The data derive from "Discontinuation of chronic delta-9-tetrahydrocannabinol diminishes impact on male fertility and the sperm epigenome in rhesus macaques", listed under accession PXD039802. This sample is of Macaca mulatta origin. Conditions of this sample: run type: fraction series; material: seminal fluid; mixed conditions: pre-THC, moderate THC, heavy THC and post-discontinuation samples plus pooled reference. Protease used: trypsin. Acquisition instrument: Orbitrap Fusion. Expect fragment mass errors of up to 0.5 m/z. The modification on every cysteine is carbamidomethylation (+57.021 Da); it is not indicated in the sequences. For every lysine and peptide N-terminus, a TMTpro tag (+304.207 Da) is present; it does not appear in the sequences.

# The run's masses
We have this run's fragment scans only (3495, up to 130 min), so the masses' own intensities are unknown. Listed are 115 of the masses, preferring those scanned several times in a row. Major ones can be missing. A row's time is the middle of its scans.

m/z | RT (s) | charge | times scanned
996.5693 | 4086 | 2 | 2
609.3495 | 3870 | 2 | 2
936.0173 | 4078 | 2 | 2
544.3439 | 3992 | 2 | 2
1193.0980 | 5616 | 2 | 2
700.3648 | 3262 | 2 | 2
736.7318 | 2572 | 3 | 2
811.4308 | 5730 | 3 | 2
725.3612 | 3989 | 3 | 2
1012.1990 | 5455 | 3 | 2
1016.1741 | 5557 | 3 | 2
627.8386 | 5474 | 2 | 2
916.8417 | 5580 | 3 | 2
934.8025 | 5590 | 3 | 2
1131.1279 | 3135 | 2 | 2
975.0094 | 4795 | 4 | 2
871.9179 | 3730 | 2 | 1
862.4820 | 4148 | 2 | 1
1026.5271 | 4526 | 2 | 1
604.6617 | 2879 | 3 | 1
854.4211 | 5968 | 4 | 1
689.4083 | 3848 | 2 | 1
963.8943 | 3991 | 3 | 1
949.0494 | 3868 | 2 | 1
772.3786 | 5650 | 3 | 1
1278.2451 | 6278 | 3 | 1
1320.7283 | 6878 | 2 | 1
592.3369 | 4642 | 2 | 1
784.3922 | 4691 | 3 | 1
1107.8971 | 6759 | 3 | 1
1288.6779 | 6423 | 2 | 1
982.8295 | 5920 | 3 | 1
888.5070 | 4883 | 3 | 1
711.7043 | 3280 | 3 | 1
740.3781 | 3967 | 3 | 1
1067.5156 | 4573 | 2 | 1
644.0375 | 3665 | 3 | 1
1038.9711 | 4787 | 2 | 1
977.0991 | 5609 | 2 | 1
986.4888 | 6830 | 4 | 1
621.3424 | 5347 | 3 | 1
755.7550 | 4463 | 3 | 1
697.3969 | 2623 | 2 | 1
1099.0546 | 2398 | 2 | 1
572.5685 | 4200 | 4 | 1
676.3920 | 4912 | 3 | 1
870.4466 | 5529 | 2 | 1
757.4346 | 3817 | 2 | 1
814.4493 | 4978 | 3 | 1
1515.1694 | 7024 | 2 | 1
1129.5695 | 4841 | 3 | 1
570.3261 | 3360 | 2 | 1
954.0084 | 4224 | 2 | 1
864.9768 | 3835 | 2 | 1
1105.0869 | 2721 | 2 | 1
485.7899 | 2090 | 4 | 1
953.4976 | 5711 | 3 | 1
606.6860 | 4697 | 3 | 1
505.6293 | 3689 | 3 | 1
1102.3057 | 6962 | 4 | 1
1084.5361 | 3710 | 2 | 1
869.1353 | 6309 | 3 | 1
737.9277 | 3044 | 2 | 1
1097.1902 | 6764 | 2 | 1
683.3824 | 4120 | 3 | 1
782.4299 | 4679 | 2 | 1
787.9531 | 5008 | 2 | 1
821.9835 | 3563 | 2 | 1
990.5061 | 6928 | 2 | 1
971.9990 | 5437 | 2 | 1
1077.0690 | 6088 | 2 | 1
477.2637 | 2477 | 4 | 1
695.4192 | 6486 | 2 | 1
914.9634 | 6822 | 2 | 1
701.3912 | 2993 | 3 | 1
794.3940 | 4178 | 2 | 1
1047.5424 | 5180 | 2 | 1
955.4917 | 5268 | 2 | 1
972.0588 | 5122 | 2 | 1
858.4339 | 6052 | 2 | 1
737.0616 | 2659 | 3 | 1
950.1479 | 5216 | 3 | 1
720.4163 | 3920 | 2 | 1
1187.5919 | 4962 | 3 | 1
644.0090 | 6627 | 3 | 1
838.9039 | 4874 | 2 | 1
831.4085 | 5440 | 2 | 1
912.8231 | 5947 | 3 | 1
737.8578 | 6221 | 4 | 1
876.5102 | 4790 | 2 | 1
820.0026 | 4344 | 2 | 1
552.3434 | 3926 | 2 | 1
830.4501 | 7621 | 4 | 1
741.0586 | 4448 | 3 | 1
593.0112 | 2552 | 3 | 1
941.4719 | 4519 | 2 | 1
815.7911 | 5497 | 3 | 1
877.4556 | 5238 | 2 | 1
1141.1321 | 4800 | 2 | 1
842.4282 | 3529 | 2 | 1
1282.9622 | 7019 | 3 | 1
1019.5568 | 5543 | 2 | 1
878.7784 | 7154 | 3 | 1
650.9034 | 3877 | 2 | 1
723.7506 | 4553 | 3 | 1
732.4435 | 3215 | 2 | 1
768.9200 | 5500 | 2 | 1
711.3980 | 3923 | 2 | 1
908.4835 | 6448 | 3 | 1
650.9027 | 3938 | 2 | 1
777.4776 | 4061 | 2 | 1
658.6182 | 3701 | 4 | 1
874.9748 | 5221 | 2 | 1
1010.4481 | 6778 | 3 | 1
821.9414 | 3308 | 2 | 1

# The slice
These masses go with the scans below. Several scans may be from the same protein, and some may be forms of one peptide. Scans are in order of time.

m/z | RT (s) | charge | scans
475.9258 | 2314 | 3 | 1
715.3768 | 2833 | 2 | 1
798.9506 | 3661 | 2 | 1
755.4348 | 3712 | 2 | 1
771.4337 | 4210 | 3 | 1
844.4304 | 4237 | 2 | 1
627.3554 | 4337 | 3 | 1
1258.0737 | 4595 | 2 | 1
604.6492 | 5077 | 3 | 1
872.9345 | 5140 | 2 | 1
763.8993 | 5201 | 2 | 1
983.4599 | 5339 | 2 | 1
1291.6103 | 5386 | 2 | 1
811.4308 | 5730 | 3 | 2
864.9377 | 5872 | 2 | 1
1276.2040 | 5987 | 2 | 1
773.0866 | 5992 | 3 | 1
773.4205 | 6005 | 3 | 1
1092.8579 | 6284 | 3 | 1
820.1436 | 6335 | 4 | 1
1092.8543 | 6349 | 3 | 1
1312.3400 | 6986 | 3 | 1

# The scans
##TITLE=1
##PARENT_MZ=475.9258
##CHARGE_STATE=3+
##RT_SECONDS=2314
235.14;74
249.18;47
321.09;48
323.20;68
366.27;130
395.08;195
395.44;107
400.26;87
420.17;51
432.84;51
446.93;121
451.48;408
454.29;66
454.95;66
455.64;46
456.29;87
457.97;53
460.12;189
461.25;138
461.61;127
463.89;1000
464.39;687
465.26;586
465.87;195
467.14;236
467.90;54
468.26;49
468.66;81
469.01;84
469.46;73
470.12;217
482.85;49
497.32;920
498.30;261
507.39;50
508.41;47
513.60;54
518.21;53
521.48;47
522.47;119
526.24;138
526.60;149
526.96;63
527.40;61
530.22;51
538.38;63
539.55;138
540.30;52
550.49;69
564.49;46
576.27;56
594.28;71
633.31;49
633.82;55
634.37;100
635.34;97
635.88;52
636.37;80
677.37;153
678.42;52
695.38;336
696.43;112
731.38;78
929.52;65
Putative IDs:
#1 MASTPHPPGAR	very high, 98%
Ions assigned: {"y4": 400.26, "y5": 497.32, "y5(2+)": 249.18, "y6": 634.37, "y7": 731.38, "y7(2+)": 366.27, "y9(2+)": 460.12, "b2": 507.39, "b3": 594.28, "b4": 695.38, "b6": 929.52, "y9-H2O(2+)": 451.48, "b4-H2O": 677.37, "b6-H2O(2+)": 456.29, "precursor-H2O(3+)": 470.12, "y5+i": 498.30, "b4-H2O+i": 678.42, "b4+i": 696.43}

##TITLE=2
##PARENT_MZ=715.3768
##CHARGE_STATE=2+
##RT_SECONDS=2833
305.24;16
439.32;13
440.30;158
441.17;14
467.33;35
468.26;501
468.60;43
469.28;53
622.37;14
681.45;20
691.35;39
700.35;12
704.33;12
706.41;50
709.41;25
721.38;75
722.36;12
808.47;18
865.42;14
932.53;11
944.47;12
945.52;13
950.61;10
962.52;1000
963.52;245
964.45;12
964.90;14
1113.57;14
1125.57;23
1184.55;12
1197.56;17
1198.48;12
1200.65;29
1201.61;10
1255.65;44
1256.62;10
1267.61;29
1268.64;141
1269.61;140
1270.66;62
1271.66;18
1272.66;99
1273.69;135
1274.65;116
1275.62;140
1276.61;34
Putative IDs:
#1 YPGSPGSYAAR	very high, 99%
Ions assigned: {"y7": 721.38, "y10": 962.52, "b1": 468.26, "b4": 709.41, "b8": 1113.57, "b10": 1255.65, "b4-H2O": 691.35, "b7-H2O": 932.53, "a1": 440.30, "precursor-H2O(2+)": 706.41, "y7+i": 722.36, "y10+i": 963.52, "b10+i": 1256.62}

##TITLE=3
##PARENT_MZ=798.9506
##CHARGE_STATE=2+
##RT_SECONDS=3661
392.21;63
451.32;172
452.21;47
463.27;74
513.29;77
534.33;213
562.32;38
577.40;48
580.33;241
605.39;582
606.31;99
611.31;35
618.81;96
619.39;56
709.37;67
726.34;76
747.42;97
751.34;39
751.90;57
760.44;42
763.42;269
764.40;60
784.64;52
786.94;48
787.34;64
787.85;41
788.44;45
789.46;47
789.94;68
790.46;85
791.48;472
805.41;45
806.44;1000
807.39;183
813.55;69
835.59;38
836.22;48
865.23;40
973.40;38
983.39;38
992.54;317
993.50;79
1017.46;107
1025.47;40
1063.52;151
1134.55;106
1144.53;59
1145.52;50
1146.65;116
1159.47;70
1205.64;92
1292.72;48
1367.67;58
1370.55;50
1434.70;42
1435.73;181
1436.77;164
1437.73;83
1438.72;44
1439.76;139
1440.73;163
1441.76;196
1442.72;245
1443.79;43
Putative IDs:
#1 SAAAWPEEK	very high, 99%
Ions assigned: {"y1": 451.32, "y2": 580.33, "y3": 709.37, "y4": 806.44, "y5": 992.54, "y6": 1063.52, "y7": 1134.55, "y8": 1205.64, "b1": 392.21, "b2": 463.27, "b3": 534.33, "b4": 605.39, "b5": 791.48, "b7": 1017.46, "b8": 1146.65, "y2-H2O": 562.32, "y4-NH3": 789.46, "a4": 577.40, "a5": 763.42, "precursor-H2O(2+)": 789.94, "y1+i": 452.21, "b4+i": 606.31, "y4+i": 807.39, "y5+i": 993.50}

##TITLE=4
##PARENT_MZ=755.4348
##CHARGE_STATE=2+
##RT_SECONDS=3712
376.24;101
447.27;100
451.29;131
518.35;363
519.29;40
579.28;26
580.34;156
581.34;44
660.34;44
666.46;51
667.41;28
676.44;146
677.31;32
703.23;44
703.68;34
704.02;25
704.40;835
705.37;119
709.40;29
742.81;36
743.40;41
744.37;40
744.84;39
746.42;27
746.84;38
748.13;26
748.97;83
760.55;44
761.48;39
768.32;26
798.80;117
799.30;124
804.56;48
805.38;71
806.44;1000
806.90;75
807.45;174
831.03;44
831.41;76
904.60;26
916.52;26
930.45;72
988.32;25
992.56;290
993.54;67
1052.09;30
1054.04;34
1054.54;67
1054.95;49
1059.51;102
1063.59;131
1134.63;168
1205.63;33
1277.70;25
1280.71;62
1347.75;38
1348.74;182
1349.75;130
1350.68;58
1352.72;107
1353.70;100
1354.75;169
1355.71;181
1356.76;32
Compared with scan 3, the neutral mass is about 87.03 Da lighter. Recurring here: scan 3's y1, y2, y3, y4, y5, y6 and y7. Moved by the same mass: that scan's b2 to 376.24 (b1 here), b3 to 447.27 (b2 here), b4 to 518.35 (b3 here), b5 to 704.40 (b4 here), b7 to 930.45 (b6 here).
Putative IDs:
#1 AAAWPEEK	very high, 99%
Ions assigned: {"y1": 451.29, "y2": 580.34, "y3": 709.40, "y4": 806.44, "y5": 992.56, "y6": 1063.59, "y7": 1134.63, "b1": 376.24, "b2": 447.27, "b3": 518.35, "b4": 704.40, "b6": 930.45, "b7": 1059.51, "a4": 676.44, "precursor-H2O(2+)": 746.42, "b3+i": 519.29, "y2+i": 581.34, "b4+i": 705.37, "y5+i": 993.54}

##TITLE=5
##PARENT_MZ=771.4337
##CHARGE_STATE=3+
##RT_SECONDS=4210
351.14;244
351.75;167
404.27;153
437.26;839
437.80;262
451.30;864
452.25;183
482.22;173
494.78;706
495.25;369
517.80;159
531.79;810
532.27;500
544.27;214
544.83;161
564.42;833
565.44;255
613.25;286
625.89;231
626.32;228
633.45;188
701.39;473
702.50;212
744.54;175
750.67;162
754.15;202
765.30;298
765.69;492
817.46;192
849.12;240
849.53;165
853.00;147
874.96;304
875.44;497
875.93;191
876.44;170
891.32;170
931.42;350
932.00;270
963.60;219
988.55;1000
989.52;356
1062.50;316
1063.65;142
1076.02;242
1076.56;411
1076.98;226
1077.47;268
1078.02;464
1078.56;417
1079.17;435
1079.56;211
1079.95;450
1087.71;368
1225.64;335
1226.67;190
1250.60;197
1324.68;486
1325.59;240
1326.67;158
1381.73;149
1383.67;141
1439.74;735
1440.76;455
Putative IDs:
#1 VGTASENVYVN(+0.98)TAHLK	very high, 98%
Ions assigned: {"y1": 451.30, "y2": 564.42, "y3": 701.39, "y5(2+)": 437.26, "y6": 988.55, "y6(2+)": 494.78, "y7": 1087.71, "y8": 1250.60, "y8(2+)": 625.89, "b1": 404.27, "b4": 633.45, "b6": 849.53, "b7": 963.60, "b8": 1062.50, "b8(2+)": 531.79, "b9": 1225.64, "b9(2+)": 613.25, "b10": 1324.68, "b11": 1439.74, "b14(2+)": 875.44, "b15(2+)": 931.42, "y7(2+) or b3-H2O": 544.27, "precursor-H2O(3+)": 765.69, "y1+i": 452.25, "y2+i": 565.44, "y3+i": 702.50, "y6+i": 989.52, "b8+i": 1063.65, "b9+i": 1226.67, "b10+i": 1325.59, "b11+i": 1440.76}

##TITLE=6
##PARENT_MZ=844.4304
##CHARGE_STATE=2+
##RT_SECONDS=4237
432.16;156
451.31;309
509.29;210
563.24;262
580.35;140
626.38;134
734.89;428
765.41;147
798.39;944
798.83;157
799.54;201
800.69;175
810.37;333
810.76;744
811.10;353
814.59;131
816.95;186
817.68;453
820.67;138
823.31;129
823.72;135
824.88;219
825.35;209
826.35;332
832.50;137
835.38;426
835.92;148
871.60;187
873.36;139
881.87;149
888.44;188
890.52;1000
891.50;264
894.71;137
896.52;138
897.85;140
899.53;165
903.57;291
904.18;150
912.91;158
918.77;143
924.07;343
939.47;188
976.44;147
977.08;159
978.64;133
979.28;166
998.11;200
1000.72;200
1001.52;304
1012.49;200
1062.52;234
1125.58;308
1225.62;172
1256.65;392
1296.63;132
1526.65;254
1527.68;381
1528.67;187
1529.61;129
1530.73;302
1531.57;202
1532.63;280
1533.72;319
Putative IDs:
#1 SAYGDTIIMPCR	very high, 99%
Ions assigned: {"y3": 432.16, "y4": 563.24, "y7": 890.52, "y9": 1062.52, "y10": 1225.62, "y11": 1296.63, "b3": 626.38, "b5": 798.39, "b6": 899.53, "b7": 1012.49, "b8": 1125.58, "b9": 1256.65, "precursor-H2O(2+)": 835.38, "y7+i": 891.50}

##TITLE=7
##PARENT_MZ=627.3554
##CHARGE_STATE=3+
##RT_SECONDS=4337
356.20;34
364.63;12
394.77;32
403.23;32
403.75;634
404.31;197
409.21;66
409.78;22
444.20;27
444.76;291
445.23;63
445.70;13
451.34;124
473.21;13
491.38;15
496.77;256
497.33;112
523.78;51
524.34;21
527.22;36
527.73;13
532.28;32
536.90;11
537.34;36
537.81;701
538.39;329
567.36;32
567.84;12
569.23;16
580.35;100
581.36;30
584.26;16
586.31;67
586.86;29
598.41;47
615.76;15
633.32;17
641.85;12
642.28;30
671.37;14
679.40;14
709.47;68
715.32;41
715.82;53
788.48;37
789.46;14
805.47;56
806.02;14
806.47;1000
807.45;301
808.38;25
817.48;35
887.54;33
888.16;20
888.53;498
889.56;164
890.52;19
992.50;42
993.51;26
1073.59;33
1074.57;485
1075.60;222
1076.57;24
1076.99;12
Relative to scan 3, this peptide measures about 283.16 Da heavier. Recurring here: that scan's y1, y2, y3, y4 and y5. Moved by the same mass: scan 3's b3 to 817.48 (b6 here), b4 to 888.53 (b7 here), b5 to 1074.57 (b8 here).
Putative IDs:
#1 VSPSAAAWPEEK	very high, 99%
Ions assigned: {"y1": 451.34, "y2": 580.35, "y3": 709.47, "y4": 806.47, "y4(2+)": 403.75, "y5": 992.50, "y5(2+)": 496.77, "y6(2+)": 532.28, "b1": 404.31, "b6": 817.48, "b6(2+)": 409.21, "b7": 888.53, "b7(2+)": 444.76, "b8": 1074.57, "b8(2+)": 537.81, "b9(2+)": 586.31, "y4-H2O": 788.48, "y2+i": 581.36, "y4-H2O+i": 789.46, "y4+i": 807.45, "b7+i": 889.56, "y5+i": 993.51, "b8+i": 1075.60}

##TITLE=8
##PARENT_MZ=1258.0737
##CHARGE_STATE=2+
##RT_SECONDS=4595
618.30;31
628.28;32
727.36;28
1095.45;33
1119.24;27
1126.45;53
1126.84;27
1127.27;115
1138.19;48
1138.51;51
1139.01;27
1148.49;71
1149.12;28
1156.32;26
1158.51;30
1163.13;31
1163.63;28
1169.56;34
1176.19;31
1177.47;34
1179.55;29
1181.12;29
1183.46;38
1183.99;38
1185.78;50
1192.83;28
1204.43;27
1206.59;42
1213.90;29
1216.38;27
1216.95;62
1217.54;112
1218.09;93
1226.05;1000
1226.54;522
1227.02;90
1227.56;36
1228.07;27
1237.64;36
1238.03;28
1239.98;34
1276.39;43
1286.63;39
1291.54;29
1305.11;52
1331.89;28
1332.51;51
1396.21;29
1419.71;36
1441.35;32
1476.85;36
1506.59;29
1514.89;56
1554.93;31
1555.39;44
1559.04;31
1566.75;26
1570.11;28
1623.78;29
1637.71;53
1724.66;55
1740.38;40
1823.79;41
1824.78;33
Putative IDs:
#1 NQASCGSCYSFASVGM(+15.99)LEAR	high, 90%
Ions assigned: {"y11": 1183.46, "y13": 1506.59, "b8": 1169.56, "b9": 1332.51, "b10": 1419.71, "b11": 1566.75, "b12": 1637.71, "b13": 1724.66, "b14": 1823.79, "b14+i": 1824.78}

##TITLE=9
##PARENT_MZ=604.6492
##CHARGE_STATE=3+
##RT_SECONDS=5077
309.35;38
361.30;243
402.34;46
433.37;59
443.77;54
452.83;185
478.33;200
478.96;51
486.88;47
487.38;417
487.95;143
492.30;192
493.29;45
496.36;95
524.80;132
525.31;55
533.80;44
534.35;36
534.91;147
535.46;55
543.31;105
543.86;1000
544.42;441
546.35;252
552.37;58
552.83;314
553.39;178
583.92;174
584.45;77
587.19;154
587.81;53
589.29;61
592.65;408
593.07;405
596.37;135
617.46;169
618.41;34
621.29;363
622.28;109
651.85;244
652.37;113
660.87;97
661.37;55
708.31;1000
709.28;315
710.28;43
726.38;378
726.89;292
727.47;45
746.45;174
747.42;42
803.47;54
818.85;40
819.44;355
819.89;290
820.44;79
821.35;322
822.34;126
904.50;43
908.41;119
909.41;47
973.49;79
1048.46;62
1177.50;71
Putative IDs:
#1 QIAEGTSISEMWR	very high, 99%
Ions assigned: {"y2": 361.30, "y3": 492.30, "y4": 621.29, "y5": 708.31, "y6": 821.35, "y7": 908.41, "y9(2+)": 533.80, "b1": 433.37, "b2": 546.35, "b3": 617.46, "b4": 746.45, "b5": 803.47, "b6": 904.50, "b6(2+)": 452.83, "b8(2+)": 552.83, "b9(2+)": 596.37, "b10(2+)": 660.87, "b11(2+)": 726.38, "b12(2+)": 819.44, "y9-H2O": 1048.46, "y9-H2O(2+)": 524.80, "y10-H2O": 1177.50, "b6-H2O(2+)": 443.77, "b7-H2O": 973.49, "b7-H2O(2+)": 487.38, "b8-H2O(2+)": 543.86, "b10-H2O(2+)": 651.85, "b7(2+) or y8-H2O(2+)": 496.36, "y3+i": 493.29, "b3+i": 618.41, "y4+i": 622.28, "y5+i": 709.28, "b4+i": 747.42, "y6+i": 822.34, "y7+i": 909.41}

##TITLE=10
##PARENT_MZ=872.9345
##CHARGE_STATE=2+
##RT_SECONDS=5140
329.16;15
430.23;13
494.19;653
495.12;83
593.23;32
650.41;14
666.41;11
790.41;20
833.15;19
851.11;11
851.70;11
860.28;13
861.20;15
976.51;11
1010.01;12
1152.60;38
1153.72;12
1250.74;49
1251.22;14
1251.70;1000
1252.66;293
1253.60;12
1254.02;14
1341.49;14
Putative IDs:
#1 VFVGATDSAVPCAM(+15.99)	high, 90%
Ions assigned: {"y4": 494.19, "y5": 593.23, "b3": 650.41, "b9": 1152.60, "b10": 1251.70, "b13(2+)": 790.41, "b7-H2O": 976.51, "y4+i": 495.12, "b9+i": 1153.72, "b10+i": 1252.66}

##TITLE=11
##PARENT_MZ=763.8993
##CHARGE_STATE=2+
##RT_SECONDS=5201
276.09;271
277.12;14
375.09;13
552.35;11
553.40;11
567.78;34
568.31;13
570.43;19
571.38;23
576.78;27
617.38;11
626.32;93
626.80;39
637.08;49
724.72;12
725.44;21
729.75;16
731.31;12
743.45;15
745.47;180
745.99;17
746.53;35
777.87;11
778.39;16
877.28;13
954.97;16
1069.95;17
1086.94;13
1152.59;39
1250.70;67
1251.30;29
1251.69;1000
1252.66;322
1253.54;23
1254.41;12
Compared with scan 10, this peptide measures about 218.07 Da lighter. The peaks in common include scan 10's b9 and b10. Shifted by that mass: that scan's y4 to 276.09 (y2 here), y5 to 375.09 (y3 here).
Putative IDs:
#1 VFVGATDSAVPC	moderate, 80%
Ions assigned: {"y2": 276.09, "y3": 375.09, "b5": 778.39, "b9": 1152.59, "b10": 1251.69, "b10+i": 1252.66}

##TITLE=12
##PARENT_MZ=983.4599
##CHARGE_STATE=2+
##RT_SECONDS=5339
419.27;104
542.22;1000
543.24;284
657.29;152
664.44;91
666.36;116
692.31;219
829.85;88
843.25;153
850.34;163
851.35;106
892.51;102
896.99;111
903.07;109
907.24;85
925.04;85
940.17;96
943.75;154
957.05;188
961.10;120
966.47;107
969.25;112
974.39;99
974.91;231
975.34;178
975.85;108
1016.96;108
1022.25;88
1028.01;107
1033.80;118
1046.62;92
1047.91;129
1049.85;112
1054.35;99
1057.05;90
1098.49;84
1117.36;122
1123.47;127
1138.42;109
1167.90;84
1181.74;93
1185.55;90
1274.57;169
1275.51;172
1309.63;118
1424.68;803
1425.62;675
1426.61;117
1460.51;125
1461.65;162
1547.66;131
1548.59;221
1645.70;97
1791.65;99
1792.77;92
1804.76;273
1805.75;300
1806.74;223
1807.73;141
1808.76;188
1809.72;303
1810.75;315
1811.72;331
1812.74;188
Putative IDs:
#1 NSWGTSWGEDGYFR	very high, 99%
Ions assigned: {"y4": 542.22, "y5": 657.29, "y7": 843.25, "y11": 1274.57, "y12": 1460.51, "y13": 1547.66, "b1": 419.27, "b3": 692.31, "b5": 850.34, "b7": 1123.47, "b9": 1309.63, "b10": 1424.68, "b13": 1791.65, "y9-H2O": 1098.49, "a3": 664.44, "precursor-H2O(2+)": 974.39, "y4+i": 543.24, "b5+i": 851.35, "b10+i": 1425.62, "b13+i": 1792.77}

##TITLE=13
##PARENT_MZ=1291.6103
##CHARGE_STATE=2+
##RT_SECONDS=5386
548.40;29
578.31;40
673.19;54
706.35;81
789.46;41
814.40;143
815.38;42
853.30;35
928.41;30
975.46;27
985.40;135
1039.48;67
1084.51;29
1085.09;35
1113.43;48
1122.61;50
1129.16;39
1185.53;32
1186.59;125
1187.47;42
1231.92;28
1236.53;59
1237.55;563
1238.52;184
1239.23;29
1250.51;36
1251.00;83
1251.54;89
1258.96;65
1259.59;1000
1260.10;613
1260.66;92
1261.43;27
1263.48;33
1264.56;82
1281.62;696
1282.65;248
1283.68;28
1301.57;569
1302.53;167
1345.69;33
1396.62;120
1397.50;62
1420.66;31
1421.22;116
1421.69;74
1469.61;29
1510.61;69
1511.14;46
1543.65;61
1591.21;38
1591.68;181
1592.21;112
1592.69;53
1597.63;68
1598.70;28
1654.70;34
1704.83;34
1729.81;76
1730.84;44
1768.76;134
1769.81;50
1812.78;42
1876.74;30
Putative IDs:
#1 CIQM(+15.99)WFDPAQGNPNEEVAR	very high, 99%
Ions assigned: {"y7": 814.40, "y8": 928.41, "y9": 985.40, "y10": 1113.43, "y12": 1281.62, "y13": 1396.62, "y14": 1543.65, "y15": 1729.81, "y16": 1876.74, "b2": 578.31, "b3": 706.35, "b4": 853.30, "b5": 1039.48, "b6": 1186.59, "b7": 1301.57, "b9": 1469.61, "b10": 1597.63, "b11": 1654.70, "b12": 1768.76, "y12-NH3": 1264.56, "y7+i": 815.38, "b6+i": 1187.47, "b7+i": 1302.53, "y13+i": 1397.50, "b10+i": 1598.70, "y15+i": 1730.84, "b12+i": 1769.81}

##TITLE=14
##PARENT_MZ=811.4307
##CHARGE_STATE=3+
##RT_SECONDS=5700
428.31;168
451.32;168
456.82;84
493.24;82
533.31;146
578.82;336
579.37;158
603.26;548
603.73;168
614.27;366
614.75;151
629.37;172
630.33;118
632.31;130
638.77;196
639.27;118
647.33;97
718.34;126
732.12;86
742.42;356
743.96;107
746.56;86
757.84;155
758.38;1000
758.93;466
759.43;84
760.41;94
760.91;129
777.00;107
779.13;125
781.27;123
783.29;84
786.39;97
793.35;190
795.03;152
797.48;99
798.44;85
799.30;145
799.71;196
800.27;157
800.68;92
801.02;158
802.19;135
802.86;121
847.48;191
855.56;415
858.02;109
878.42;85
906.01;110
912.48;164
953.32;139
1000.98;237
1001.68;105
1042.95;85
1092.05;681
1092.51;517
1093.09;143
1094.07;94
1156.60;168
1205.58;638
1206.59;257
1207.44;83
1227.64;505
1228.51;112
Putative IDs:
#1 PGGLLLGDEAPNFEANTTVGR	very high, 99%
Ions assigned: {"y5": 533.31, "y6": 647.33, "y7": 718.34, "y8": 847.48, "y11": 1205.58, "y11(2+)": 603.26, "y12(2+)": 638.77, "y14(2+)": 760.91, "b4": 629.37, "b5": 742.42, "b6": 855.56, "b7": 912.48, "b9": 1156.60, "b9(2+)": 578.82, "b10": 1227.64, "b10(2+)": 614.27, "b13(2+)": 793.35, "b14(2+)": 858.02, "b17(2+)": 1000.98, "b19-H2O(2+)": 1092.05, "y11+i": 1206.59, "b10+i": 1228.51}

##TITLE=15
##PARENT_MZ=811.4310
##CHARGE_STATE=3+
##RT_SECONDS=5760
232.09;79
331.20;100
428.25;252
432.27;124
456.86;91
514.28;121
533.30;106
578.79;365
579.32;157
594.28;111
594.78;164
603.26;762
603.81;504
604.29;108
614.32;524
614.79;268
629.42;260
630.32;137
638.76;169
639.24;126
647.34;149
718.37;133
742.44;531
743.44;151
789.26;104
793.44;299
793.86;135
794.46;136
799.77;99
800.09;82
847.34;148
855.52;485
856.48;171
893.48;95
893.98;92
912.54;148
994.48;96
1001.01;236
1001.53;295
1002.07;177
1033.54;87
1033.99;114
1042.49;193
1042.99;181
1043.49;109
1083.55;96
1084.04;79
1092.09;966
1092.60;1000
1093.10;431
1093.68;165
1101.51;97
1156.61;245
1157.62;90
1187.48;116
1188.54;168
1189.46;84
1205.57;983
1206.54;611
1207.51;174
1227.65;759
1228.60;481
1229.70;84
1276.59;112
Same precursor as scan 14. Recurring here: that scan's b17(2+), y5, y6, y7, y8, y11, y11(2+) and y12(2+).
Putative IDs:
#1 PGGLLLGDEAPNFEANTTVGR	very high, 99%
Ions assigned: {"y2": 232.09, "y3": 331.20, "y4": 432.27, "y5": 533.30, "y6": 647.34, "y7": 718.37, "y8": 847.34, "y9": 994.48, "y11": 1205.57, "y11(2+)": 603.26, "y12": 1276.59, "y12(2+)": 638.76, "y15(2+)": 789.26, "b4": 629.42, "b5": 742.44, "b6": 855.52, "b7": 912.54, "b9": 1156.61, "b9(2+)": 578.79, "b10": 1227.65, "b10(2+)": 614.32, "b13(2+)": 793.44, "b17(2+)": 1001.01, "b19(2+)": 1101.51, "y11-NH3": 1188.54, "y11-H2O(2+)": 594.28, "b18-H2O(2+)": 1042.49, "b19-H2O(2+)": 1092.09, "b15(2+) or y17-H2O(2+)": 893.48, "b5+i": 743.44, "b6+i": 856.48, "b9+i": 1157.62, "y11-NH3+i": 1189.46, "y11+i": 1206.54, "b10+i": 1228.60}

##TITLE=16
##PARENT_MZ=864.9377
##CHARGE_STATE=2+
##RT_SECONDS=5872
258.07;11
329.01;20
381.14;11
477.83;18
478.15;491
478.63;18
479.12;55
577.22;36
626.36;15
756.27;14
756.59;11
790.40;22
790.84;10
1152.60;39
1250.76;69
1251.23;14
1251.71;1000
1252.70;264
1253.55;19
Relative to scan 10, this peptide measures about 15.99 Da lighter. Recurring here: that scan's b9 and b10. Shifted by that mass: scan 10's y4 to 478.15, y5 to 577.22.
Putative IDs:
#1 VFVGATDSAVPCAM	low, 60%
Ions assigned: {"y3": 381.14, "y4": 478.15, "y5": 577.22, "b9": 1152.60, "b10": 1251.71, "b10+i": 1252.70}

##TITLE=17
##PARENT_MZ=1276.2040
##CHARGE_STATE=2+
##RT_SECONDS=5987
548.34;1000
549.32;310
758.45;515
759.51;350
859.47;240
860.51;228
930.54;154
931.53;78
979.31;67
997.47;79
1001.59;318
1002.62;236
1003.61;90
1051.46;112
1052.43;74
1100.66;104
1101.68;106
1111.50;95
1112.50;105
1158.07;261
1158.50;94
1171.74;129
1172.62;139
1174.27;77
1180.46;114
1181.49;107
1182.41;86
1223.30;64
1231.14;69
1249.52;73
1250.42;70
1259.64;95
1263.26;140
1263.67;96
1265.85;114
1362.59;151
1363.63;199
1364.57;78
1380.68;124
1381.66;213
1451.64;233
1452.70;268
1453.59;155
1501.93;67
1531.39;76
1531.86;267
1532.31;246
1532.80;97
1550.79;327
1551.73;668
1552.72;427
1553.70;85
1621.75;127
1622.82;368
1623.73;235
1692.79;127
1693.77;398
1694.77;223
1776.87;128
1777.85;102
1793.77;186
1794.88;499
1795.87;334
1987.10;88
Putative IDs:
#1 GTDECAIESIAVAATPIPK	very high, 99%
Ions assigned: {"y2": 548.34, "y4": 758.45, "y5": 859.47, "y6": 930.54, "y7": 1001.59, "y8": 1100.66, "y9": 1171.74, "b7": 1051.46, "b8": 1180.46, "b10": 1380.68, "b11": 1451.64, "b12": 1550.79, "b13": 1621.75, "b14": 1692.79, "b15": 1793.77, "b9-H2O": 1249.52, "b10-H2O": 1362.59, "y2+i": 549.32, "y6+i": 931.53, "y7+i": 1002.62, "b7+i": 1052.43, "b8+i": 1181.49, "b9-H2O+i": 1250.42}

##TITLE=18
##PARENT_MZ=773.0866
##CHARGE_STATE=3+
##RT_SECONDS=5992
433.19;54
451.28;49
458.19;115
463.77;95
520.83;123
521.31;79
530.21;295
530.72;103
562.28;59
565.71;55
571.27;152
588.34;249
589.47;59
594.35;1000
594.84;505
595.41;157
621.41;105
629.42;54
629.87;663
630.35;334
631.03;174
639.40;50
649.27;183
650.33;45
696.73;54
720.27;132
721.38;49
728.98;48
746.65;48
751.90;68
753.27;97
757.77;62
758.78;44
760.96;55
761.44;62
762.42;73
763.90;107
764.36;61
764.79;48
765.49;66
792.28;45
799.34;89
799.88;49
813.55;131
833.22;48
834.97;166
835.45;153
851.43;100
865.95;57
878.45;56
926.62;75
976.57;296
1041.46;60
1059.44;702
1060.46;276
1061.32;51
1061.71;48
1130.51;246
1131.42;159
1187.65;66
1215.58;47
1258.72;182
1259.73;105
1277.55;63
Putative IDs:
#1 VLAPQINFAPEIASEEER	very high, 99%
Ions assigned: {"y3": 433.19, "y4": 562.28, "y5": 649.27, "y6": 720.27, "y9": 1059.44, "y9(2+)": 530.21, "y10": 1130.51, "y10(2+)": 565.71, "y11": 1277.55, "y11(2+)": 639.40, "y13(2+)": 753.27, "b3": 588.34, "b5": 813.55, "b6": 926.62, "b6(2+)": 463.77, "b7(2+)": 520.83, "b8": 1187.65, "b8(2+)": 594.35, "b9": 1258.72, "b9(2+)": 629.87, "b12(2+)": 799.34, "b13(2+)": 834.97, "b14(2+)": 878.45, "y9-H2O": 1041.46, "b3+i": 589.47, "y5+i": 650.33, "y6+i": 721.38, "y9+i": 1060.46, "y10+i": 1131.42, "b9+i": 1259.73}

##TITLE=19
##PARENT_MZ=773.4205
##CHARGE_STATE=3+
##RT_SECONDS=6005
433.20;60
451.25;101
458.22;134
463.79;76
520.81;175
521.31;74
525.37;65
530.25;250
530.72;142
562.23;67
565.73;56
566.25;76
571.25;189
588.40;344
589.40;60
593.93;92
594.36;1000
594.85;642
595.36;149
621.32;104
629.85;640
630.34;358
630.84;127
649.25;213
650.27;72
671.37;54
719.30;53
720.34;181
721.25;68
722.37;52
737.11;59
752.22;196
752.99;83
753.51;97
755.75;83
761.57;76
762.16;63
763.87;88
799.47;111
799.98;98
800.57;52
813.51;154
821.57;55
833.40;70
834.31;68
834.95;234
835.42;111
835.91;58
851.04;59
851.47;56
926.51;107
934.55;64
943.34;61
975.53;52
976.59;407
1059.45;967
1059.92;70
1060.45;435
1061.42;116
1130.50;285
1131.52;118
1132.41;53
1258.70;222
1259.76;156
Putative IDs:
#1 VLAPQINFAPEIASEEER isolated at M+1	very high, 99%
Ions assigned: {"y3": 433.20, "y4": 562.23, "y5": 649.25, "y6": 720.34, "y7": 833.40, "y9": 1059.45, "y9(2+)": 530.25, "y10": 1130.50, "y10(2+)": 566.25, "b3": 588.40, "b5": 813.51, "b6": 926.51, "b7(2+)": 520.81, "b8(2+)": 594.36, "b9": 1258.70, "b9(2+)": 629.85, "b12(2+)": 799.47, "b13(2+)": 834.95, "b3+i": 589.40, "y5+i": 650.27, "y6+i": 721.25, "y10+i": 1131.52, "b9+i": 1259.76}

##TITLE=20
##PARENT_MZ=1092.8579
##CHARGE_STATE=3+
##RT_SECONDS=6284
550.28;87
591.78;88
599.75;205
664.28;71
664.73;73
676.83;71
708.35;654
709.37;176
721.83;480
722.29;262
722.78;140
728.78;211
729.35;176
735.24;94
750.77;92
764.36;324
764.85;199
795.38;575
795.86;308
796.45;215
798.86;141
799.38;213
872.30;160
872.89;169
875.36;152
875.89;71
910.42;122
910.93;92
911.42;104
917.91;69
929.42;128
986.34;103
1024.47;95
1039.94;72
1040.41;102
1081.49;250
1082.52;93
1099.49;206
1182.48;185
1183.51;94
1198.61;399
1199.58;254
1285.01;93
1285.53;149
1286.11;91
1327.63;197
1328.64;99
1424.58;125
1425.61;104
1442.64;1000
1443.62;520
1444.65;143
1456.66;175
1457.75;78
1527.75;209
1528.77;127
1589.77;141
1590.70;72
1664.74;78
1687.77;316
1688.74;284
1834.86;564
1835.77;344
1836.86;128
Putative IDs:
#1 YAQDFGLVEEACFPYTGNDSPCK	very high, 99%
Ions assigned: {"y3": 708.35, "y4": 795.38, "y5": 910.42, "y6": 1024.47, "y7": 1081.49, "y8": 1182.48, "y8(2+)": 591.78, "y10": 1442.64, "y10(2+)": 721.83, "y11": 1589.77, "y11(2+)": 795.86, "y12(2+)": 875.36, "y13(2+)": 910.93, "y15(2+)": 1040.41, "b5": 929.42, "b6": 986.34, "b7": 1099.49, "b7(2+)": 550.28, "b8": 1198.61, "b8(2+)": 599.75, "b9": 1327.63, "b10": 1456.66, "b10(2+)": 728.78, "b11": 1527.75, "b11(2+)": 764.85, "b12": 1687.77, "b13": 1834.86, "b13(2+)": 917.91, "b20(2+)": 1285.53, "y10-H2O": 1424.58, "y3+i": 709.37, "y8+i": 1183.51, "b8+i": 1199.58, "b9+i": 1328.64, "y10+i": 1443.62, "b10+i": 1457.75, "b11+i": 1528.77, "y11+i": 1590.70, "b12+i": 1688.74, "b13+i": 1835.77}

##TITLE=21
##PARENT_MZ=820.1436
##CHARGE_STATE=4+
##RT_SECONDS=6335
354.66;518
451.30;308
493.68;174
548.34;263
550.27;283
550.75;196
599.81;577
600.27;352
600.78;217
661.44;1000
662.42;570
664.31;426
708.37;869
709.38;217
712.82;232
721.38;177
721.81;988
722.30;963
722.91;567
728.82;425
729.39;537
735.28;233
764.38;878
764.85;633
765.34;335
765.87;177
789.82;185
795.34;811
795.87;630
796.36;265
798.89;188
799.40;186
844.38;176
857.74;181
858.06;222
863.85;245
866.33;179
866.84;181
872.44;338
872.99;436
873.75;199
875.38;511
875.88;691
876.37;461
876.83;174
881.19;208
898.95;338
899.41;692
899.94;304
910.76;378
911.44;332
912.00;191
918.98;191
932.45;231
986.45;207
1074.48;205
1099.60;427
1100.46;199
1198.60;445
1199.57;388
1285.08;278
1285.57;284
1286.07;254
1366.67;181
Against scan 20, the neutral mass is about 0.99 Da heavier. Shared peaks include that scan's b6, b7, b8, b11(2+), b20(2+), y3, y4 and y11(2+).
Putative IDs:
#1 YAQDFGLVEEACFPYTGN(+0.98)DSPCK	moderate, 65%
#2 YAQDFGLVEEACFPYTGNDSPCK isolated at M+1	very low, 25%
The extra dalton could be deamidation or an isotope peak.
Ions assigned under the best match: {"y1": 451.30, "y3": 708.37, "y4": 795.34, "y11(2+)": 795.87, "y12(2+)": 875.88, "y13(2+)": 911.44, "b6": 986.45, "b7": 1099.60, "b8": 1198.60, "b11(2+)": 764.38, "b12(2+)": 844.38, "b20(2+)": 1285.57, "y12-H2O(2+)": 866.84, "y3+i": 709.38, "b7+i": 1100.46, "b8+i": 1199.57}

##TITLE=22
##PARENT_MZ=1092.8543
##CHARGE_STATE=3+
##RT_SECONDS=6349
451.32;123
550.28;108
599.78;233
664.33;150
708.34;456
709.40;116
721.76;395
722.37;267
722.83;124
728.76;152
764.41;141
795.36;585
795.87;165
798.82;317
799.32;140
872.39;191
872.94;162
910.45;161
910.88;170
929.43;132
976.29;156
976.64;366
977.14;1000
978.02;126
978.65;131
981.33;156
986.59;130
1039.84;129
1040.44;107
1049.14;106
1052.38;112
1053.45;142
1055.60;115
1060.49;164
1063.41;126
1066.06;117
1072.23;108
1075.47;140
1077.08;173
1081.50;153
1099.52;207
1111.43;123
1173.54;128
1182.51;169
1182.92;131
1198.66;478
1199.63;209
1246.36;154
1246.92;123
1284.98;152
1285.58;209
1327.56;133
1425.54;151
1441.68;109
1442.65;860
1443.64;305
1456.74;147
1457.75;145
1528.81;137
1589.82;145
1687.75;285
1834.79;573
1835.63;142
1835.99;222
Same precursor as scan 20. Shared peaks include scan 20's y5, y7, y8, y10, y10(2+), y11, y11(2+) and y13(2+).
Putative IDs:
#1 YAQDFGLVEEACFPYTGNDSPCK	very high, 99%
Ions assigned: {"y1": 451.32, "y3": 708.34, "y4": 795.36, "y5": 910.45, "y7": 1081.50, "y8": 1182.51, "y10": 1442.65, "y10(2+)": 721.76, "y11": 1589.82, "y11(2+)": 795.87, "y13(2+)": 910.88, "y15(2+)": 1039.84, "b5": 929.43, "b6": 986.59, "b7": 1099.52, "b7(2+)": 550.28, "b8": 1198.66, "b8(2+)": 599.78, "b10": 1456.74, "b12": 1687.75, "b13": 1834.79, "b20(2+)": 1284.98, "y7-H2O": 1063.41, "b11(2+) or b4-H2O": 764.41, "b9 or y9-H2O": 1327.56, "y3+i": 709.40, "b8+i": 1199.63, "y10+i": 1443.64, "b10+i": 1457.75, "b13+i": 1835.63}

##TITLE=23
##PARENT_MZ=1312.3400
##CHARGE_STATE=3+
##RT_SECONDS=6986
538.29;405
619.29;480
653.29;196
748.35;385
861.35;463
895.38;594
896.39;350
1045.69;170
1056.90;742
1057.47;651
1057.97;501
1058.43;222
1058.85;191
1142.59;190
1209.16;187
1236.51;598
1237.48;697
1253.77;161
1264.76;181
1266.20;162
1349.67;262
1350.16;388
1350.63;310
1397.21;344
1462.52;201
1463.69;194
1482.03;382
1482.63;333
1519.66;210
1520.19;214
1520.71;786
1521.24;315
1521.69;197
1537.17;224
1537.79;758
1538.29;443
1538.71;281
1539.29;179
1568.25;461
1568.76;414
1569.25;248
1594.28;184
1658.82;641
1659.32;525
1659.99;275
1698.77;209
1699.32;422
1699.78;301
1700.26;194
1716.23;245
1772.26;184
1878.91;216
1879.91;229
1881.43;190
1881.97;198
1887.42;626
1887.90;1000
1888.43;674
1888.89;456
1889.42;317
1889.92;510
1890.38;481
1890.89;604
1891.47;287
Putative IDs:
#1 AQDEIPALSVSRPQ(+0.98)TGLSFLGPEPEDLEDLYSR	moderate, 65%
Ions assigned: {"y4": 538.29, "y5": 653.29, "y7": 895.38, "y10": 1236.51, "y12": 1462.52, "y13": 1519.66, "y25(2+)": 1397.21, "y28(2+)": 1537.79, "y29(2+)": 1594.28, "y30(2+)": 1658.82, "y31(2+)": 1716.23, "b3": 619.29, "b4": 748.35, "b5": 861.35, "b8": 1142.59, "b21(2+)": 1237.48, "b23(2+)": 1350.16, "b26(2+)": 1520.71, "b29(2+)": 1699.32, "b32(2+)": 1881.43, "b15-NH3": 1881.97, "b27-H2O(2+)": 1568.25, "y7+i": 896.39, "y12+i": 1463.69}

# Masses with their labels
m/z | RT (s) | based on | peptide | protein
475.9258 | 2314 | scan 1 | MASTPHPPGAR | QPCT
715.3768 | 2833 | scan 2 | YPGSPGSYAAR | QPCT
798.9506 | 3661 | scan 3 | SAAAWPEEK | QPCT
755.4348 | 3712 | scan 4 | AAAWPEEK | QPCT
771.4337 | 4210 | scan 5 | VGTASENVYVN(+0.98)TAHLK | CTSC
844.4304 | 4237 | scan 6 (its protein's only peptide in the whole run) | SAYGDTIIMPCR | ALCAM (rests on one peptide)
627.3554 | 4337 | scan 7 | VSPSAAAWPEEK | QPCT
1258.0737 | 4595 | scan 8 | NQASCGSCYSFASVGM(+15.99)LEAR | CTSC
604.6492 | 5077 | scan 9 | QIAEGTSISEMWR | QPCT
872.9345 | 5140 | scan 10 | VFVGATDSAVPCAM(+15.99) | QPCT
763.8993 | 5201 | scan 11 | VFVGATDSAVPC (uncertain) | QPCT, if the peptide is right
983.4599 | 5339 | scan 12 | NSWGTSWGEDGYFR | CTSC
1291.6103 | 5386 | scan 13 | CIQM(+15.99)WFDPAQGNPNEEVAR | FOLR1
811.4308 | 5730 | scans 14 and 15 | PGGLLLGDEAPNFEANTTVGR | PRDX6
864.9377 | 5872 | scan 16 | VFVGATDSAVPCAM (uncertain) | QPCT, if the peptide is right
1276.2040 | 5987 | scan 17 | GTDECAIESIAVAATPIPK | CTSC
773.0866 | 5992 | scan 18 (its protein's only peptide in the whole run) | VLAPQINFAPEIASEEER | NQO2 (rests on one peptide)
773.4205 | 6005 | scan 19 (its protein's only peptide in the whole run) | VLAPQINFAPEIASEEER isolated at M+1 | NQO2 (rests on one peptide)
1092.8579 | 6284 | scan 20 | YAQDFGLVEEACFPYTGNDSPCK | CTSC
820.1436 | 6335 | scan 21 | YAQDFGLVEEACFPYTGN(+0.98)DSPCK (uncertain) | CTSC
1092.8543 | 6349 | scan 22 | YAQDFGLVEEACFPYTGNDSPCK | CTSC
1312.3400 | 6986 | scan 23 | AQDEIPALSVSRPQ(+0.98)TGLSFLGPEPEDLEDLYSR (uncertain) | PSMC4, if the peptide is right

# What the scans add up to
- Scans 1, 2, 3, 4, 7, 9 and 10: 7 peptides of Glutaminyl-peptide cyclotransferase (QPCT, G7N9U7). These scans cover residues 29-40, 55-67, 78-88, 153-166 and 223-233 of its 361 residues. Scans 11 and 16 may belong here too.
- Scans 5, 8, 12, 17, 20, 21 and 22: 5 peptides of Dipeptidyl peptidase 1 (CTSC, F7H3F1). These scans cover residues 142-157, 251-270, 310-332, 427-440 and 444-462 of its 463 residues.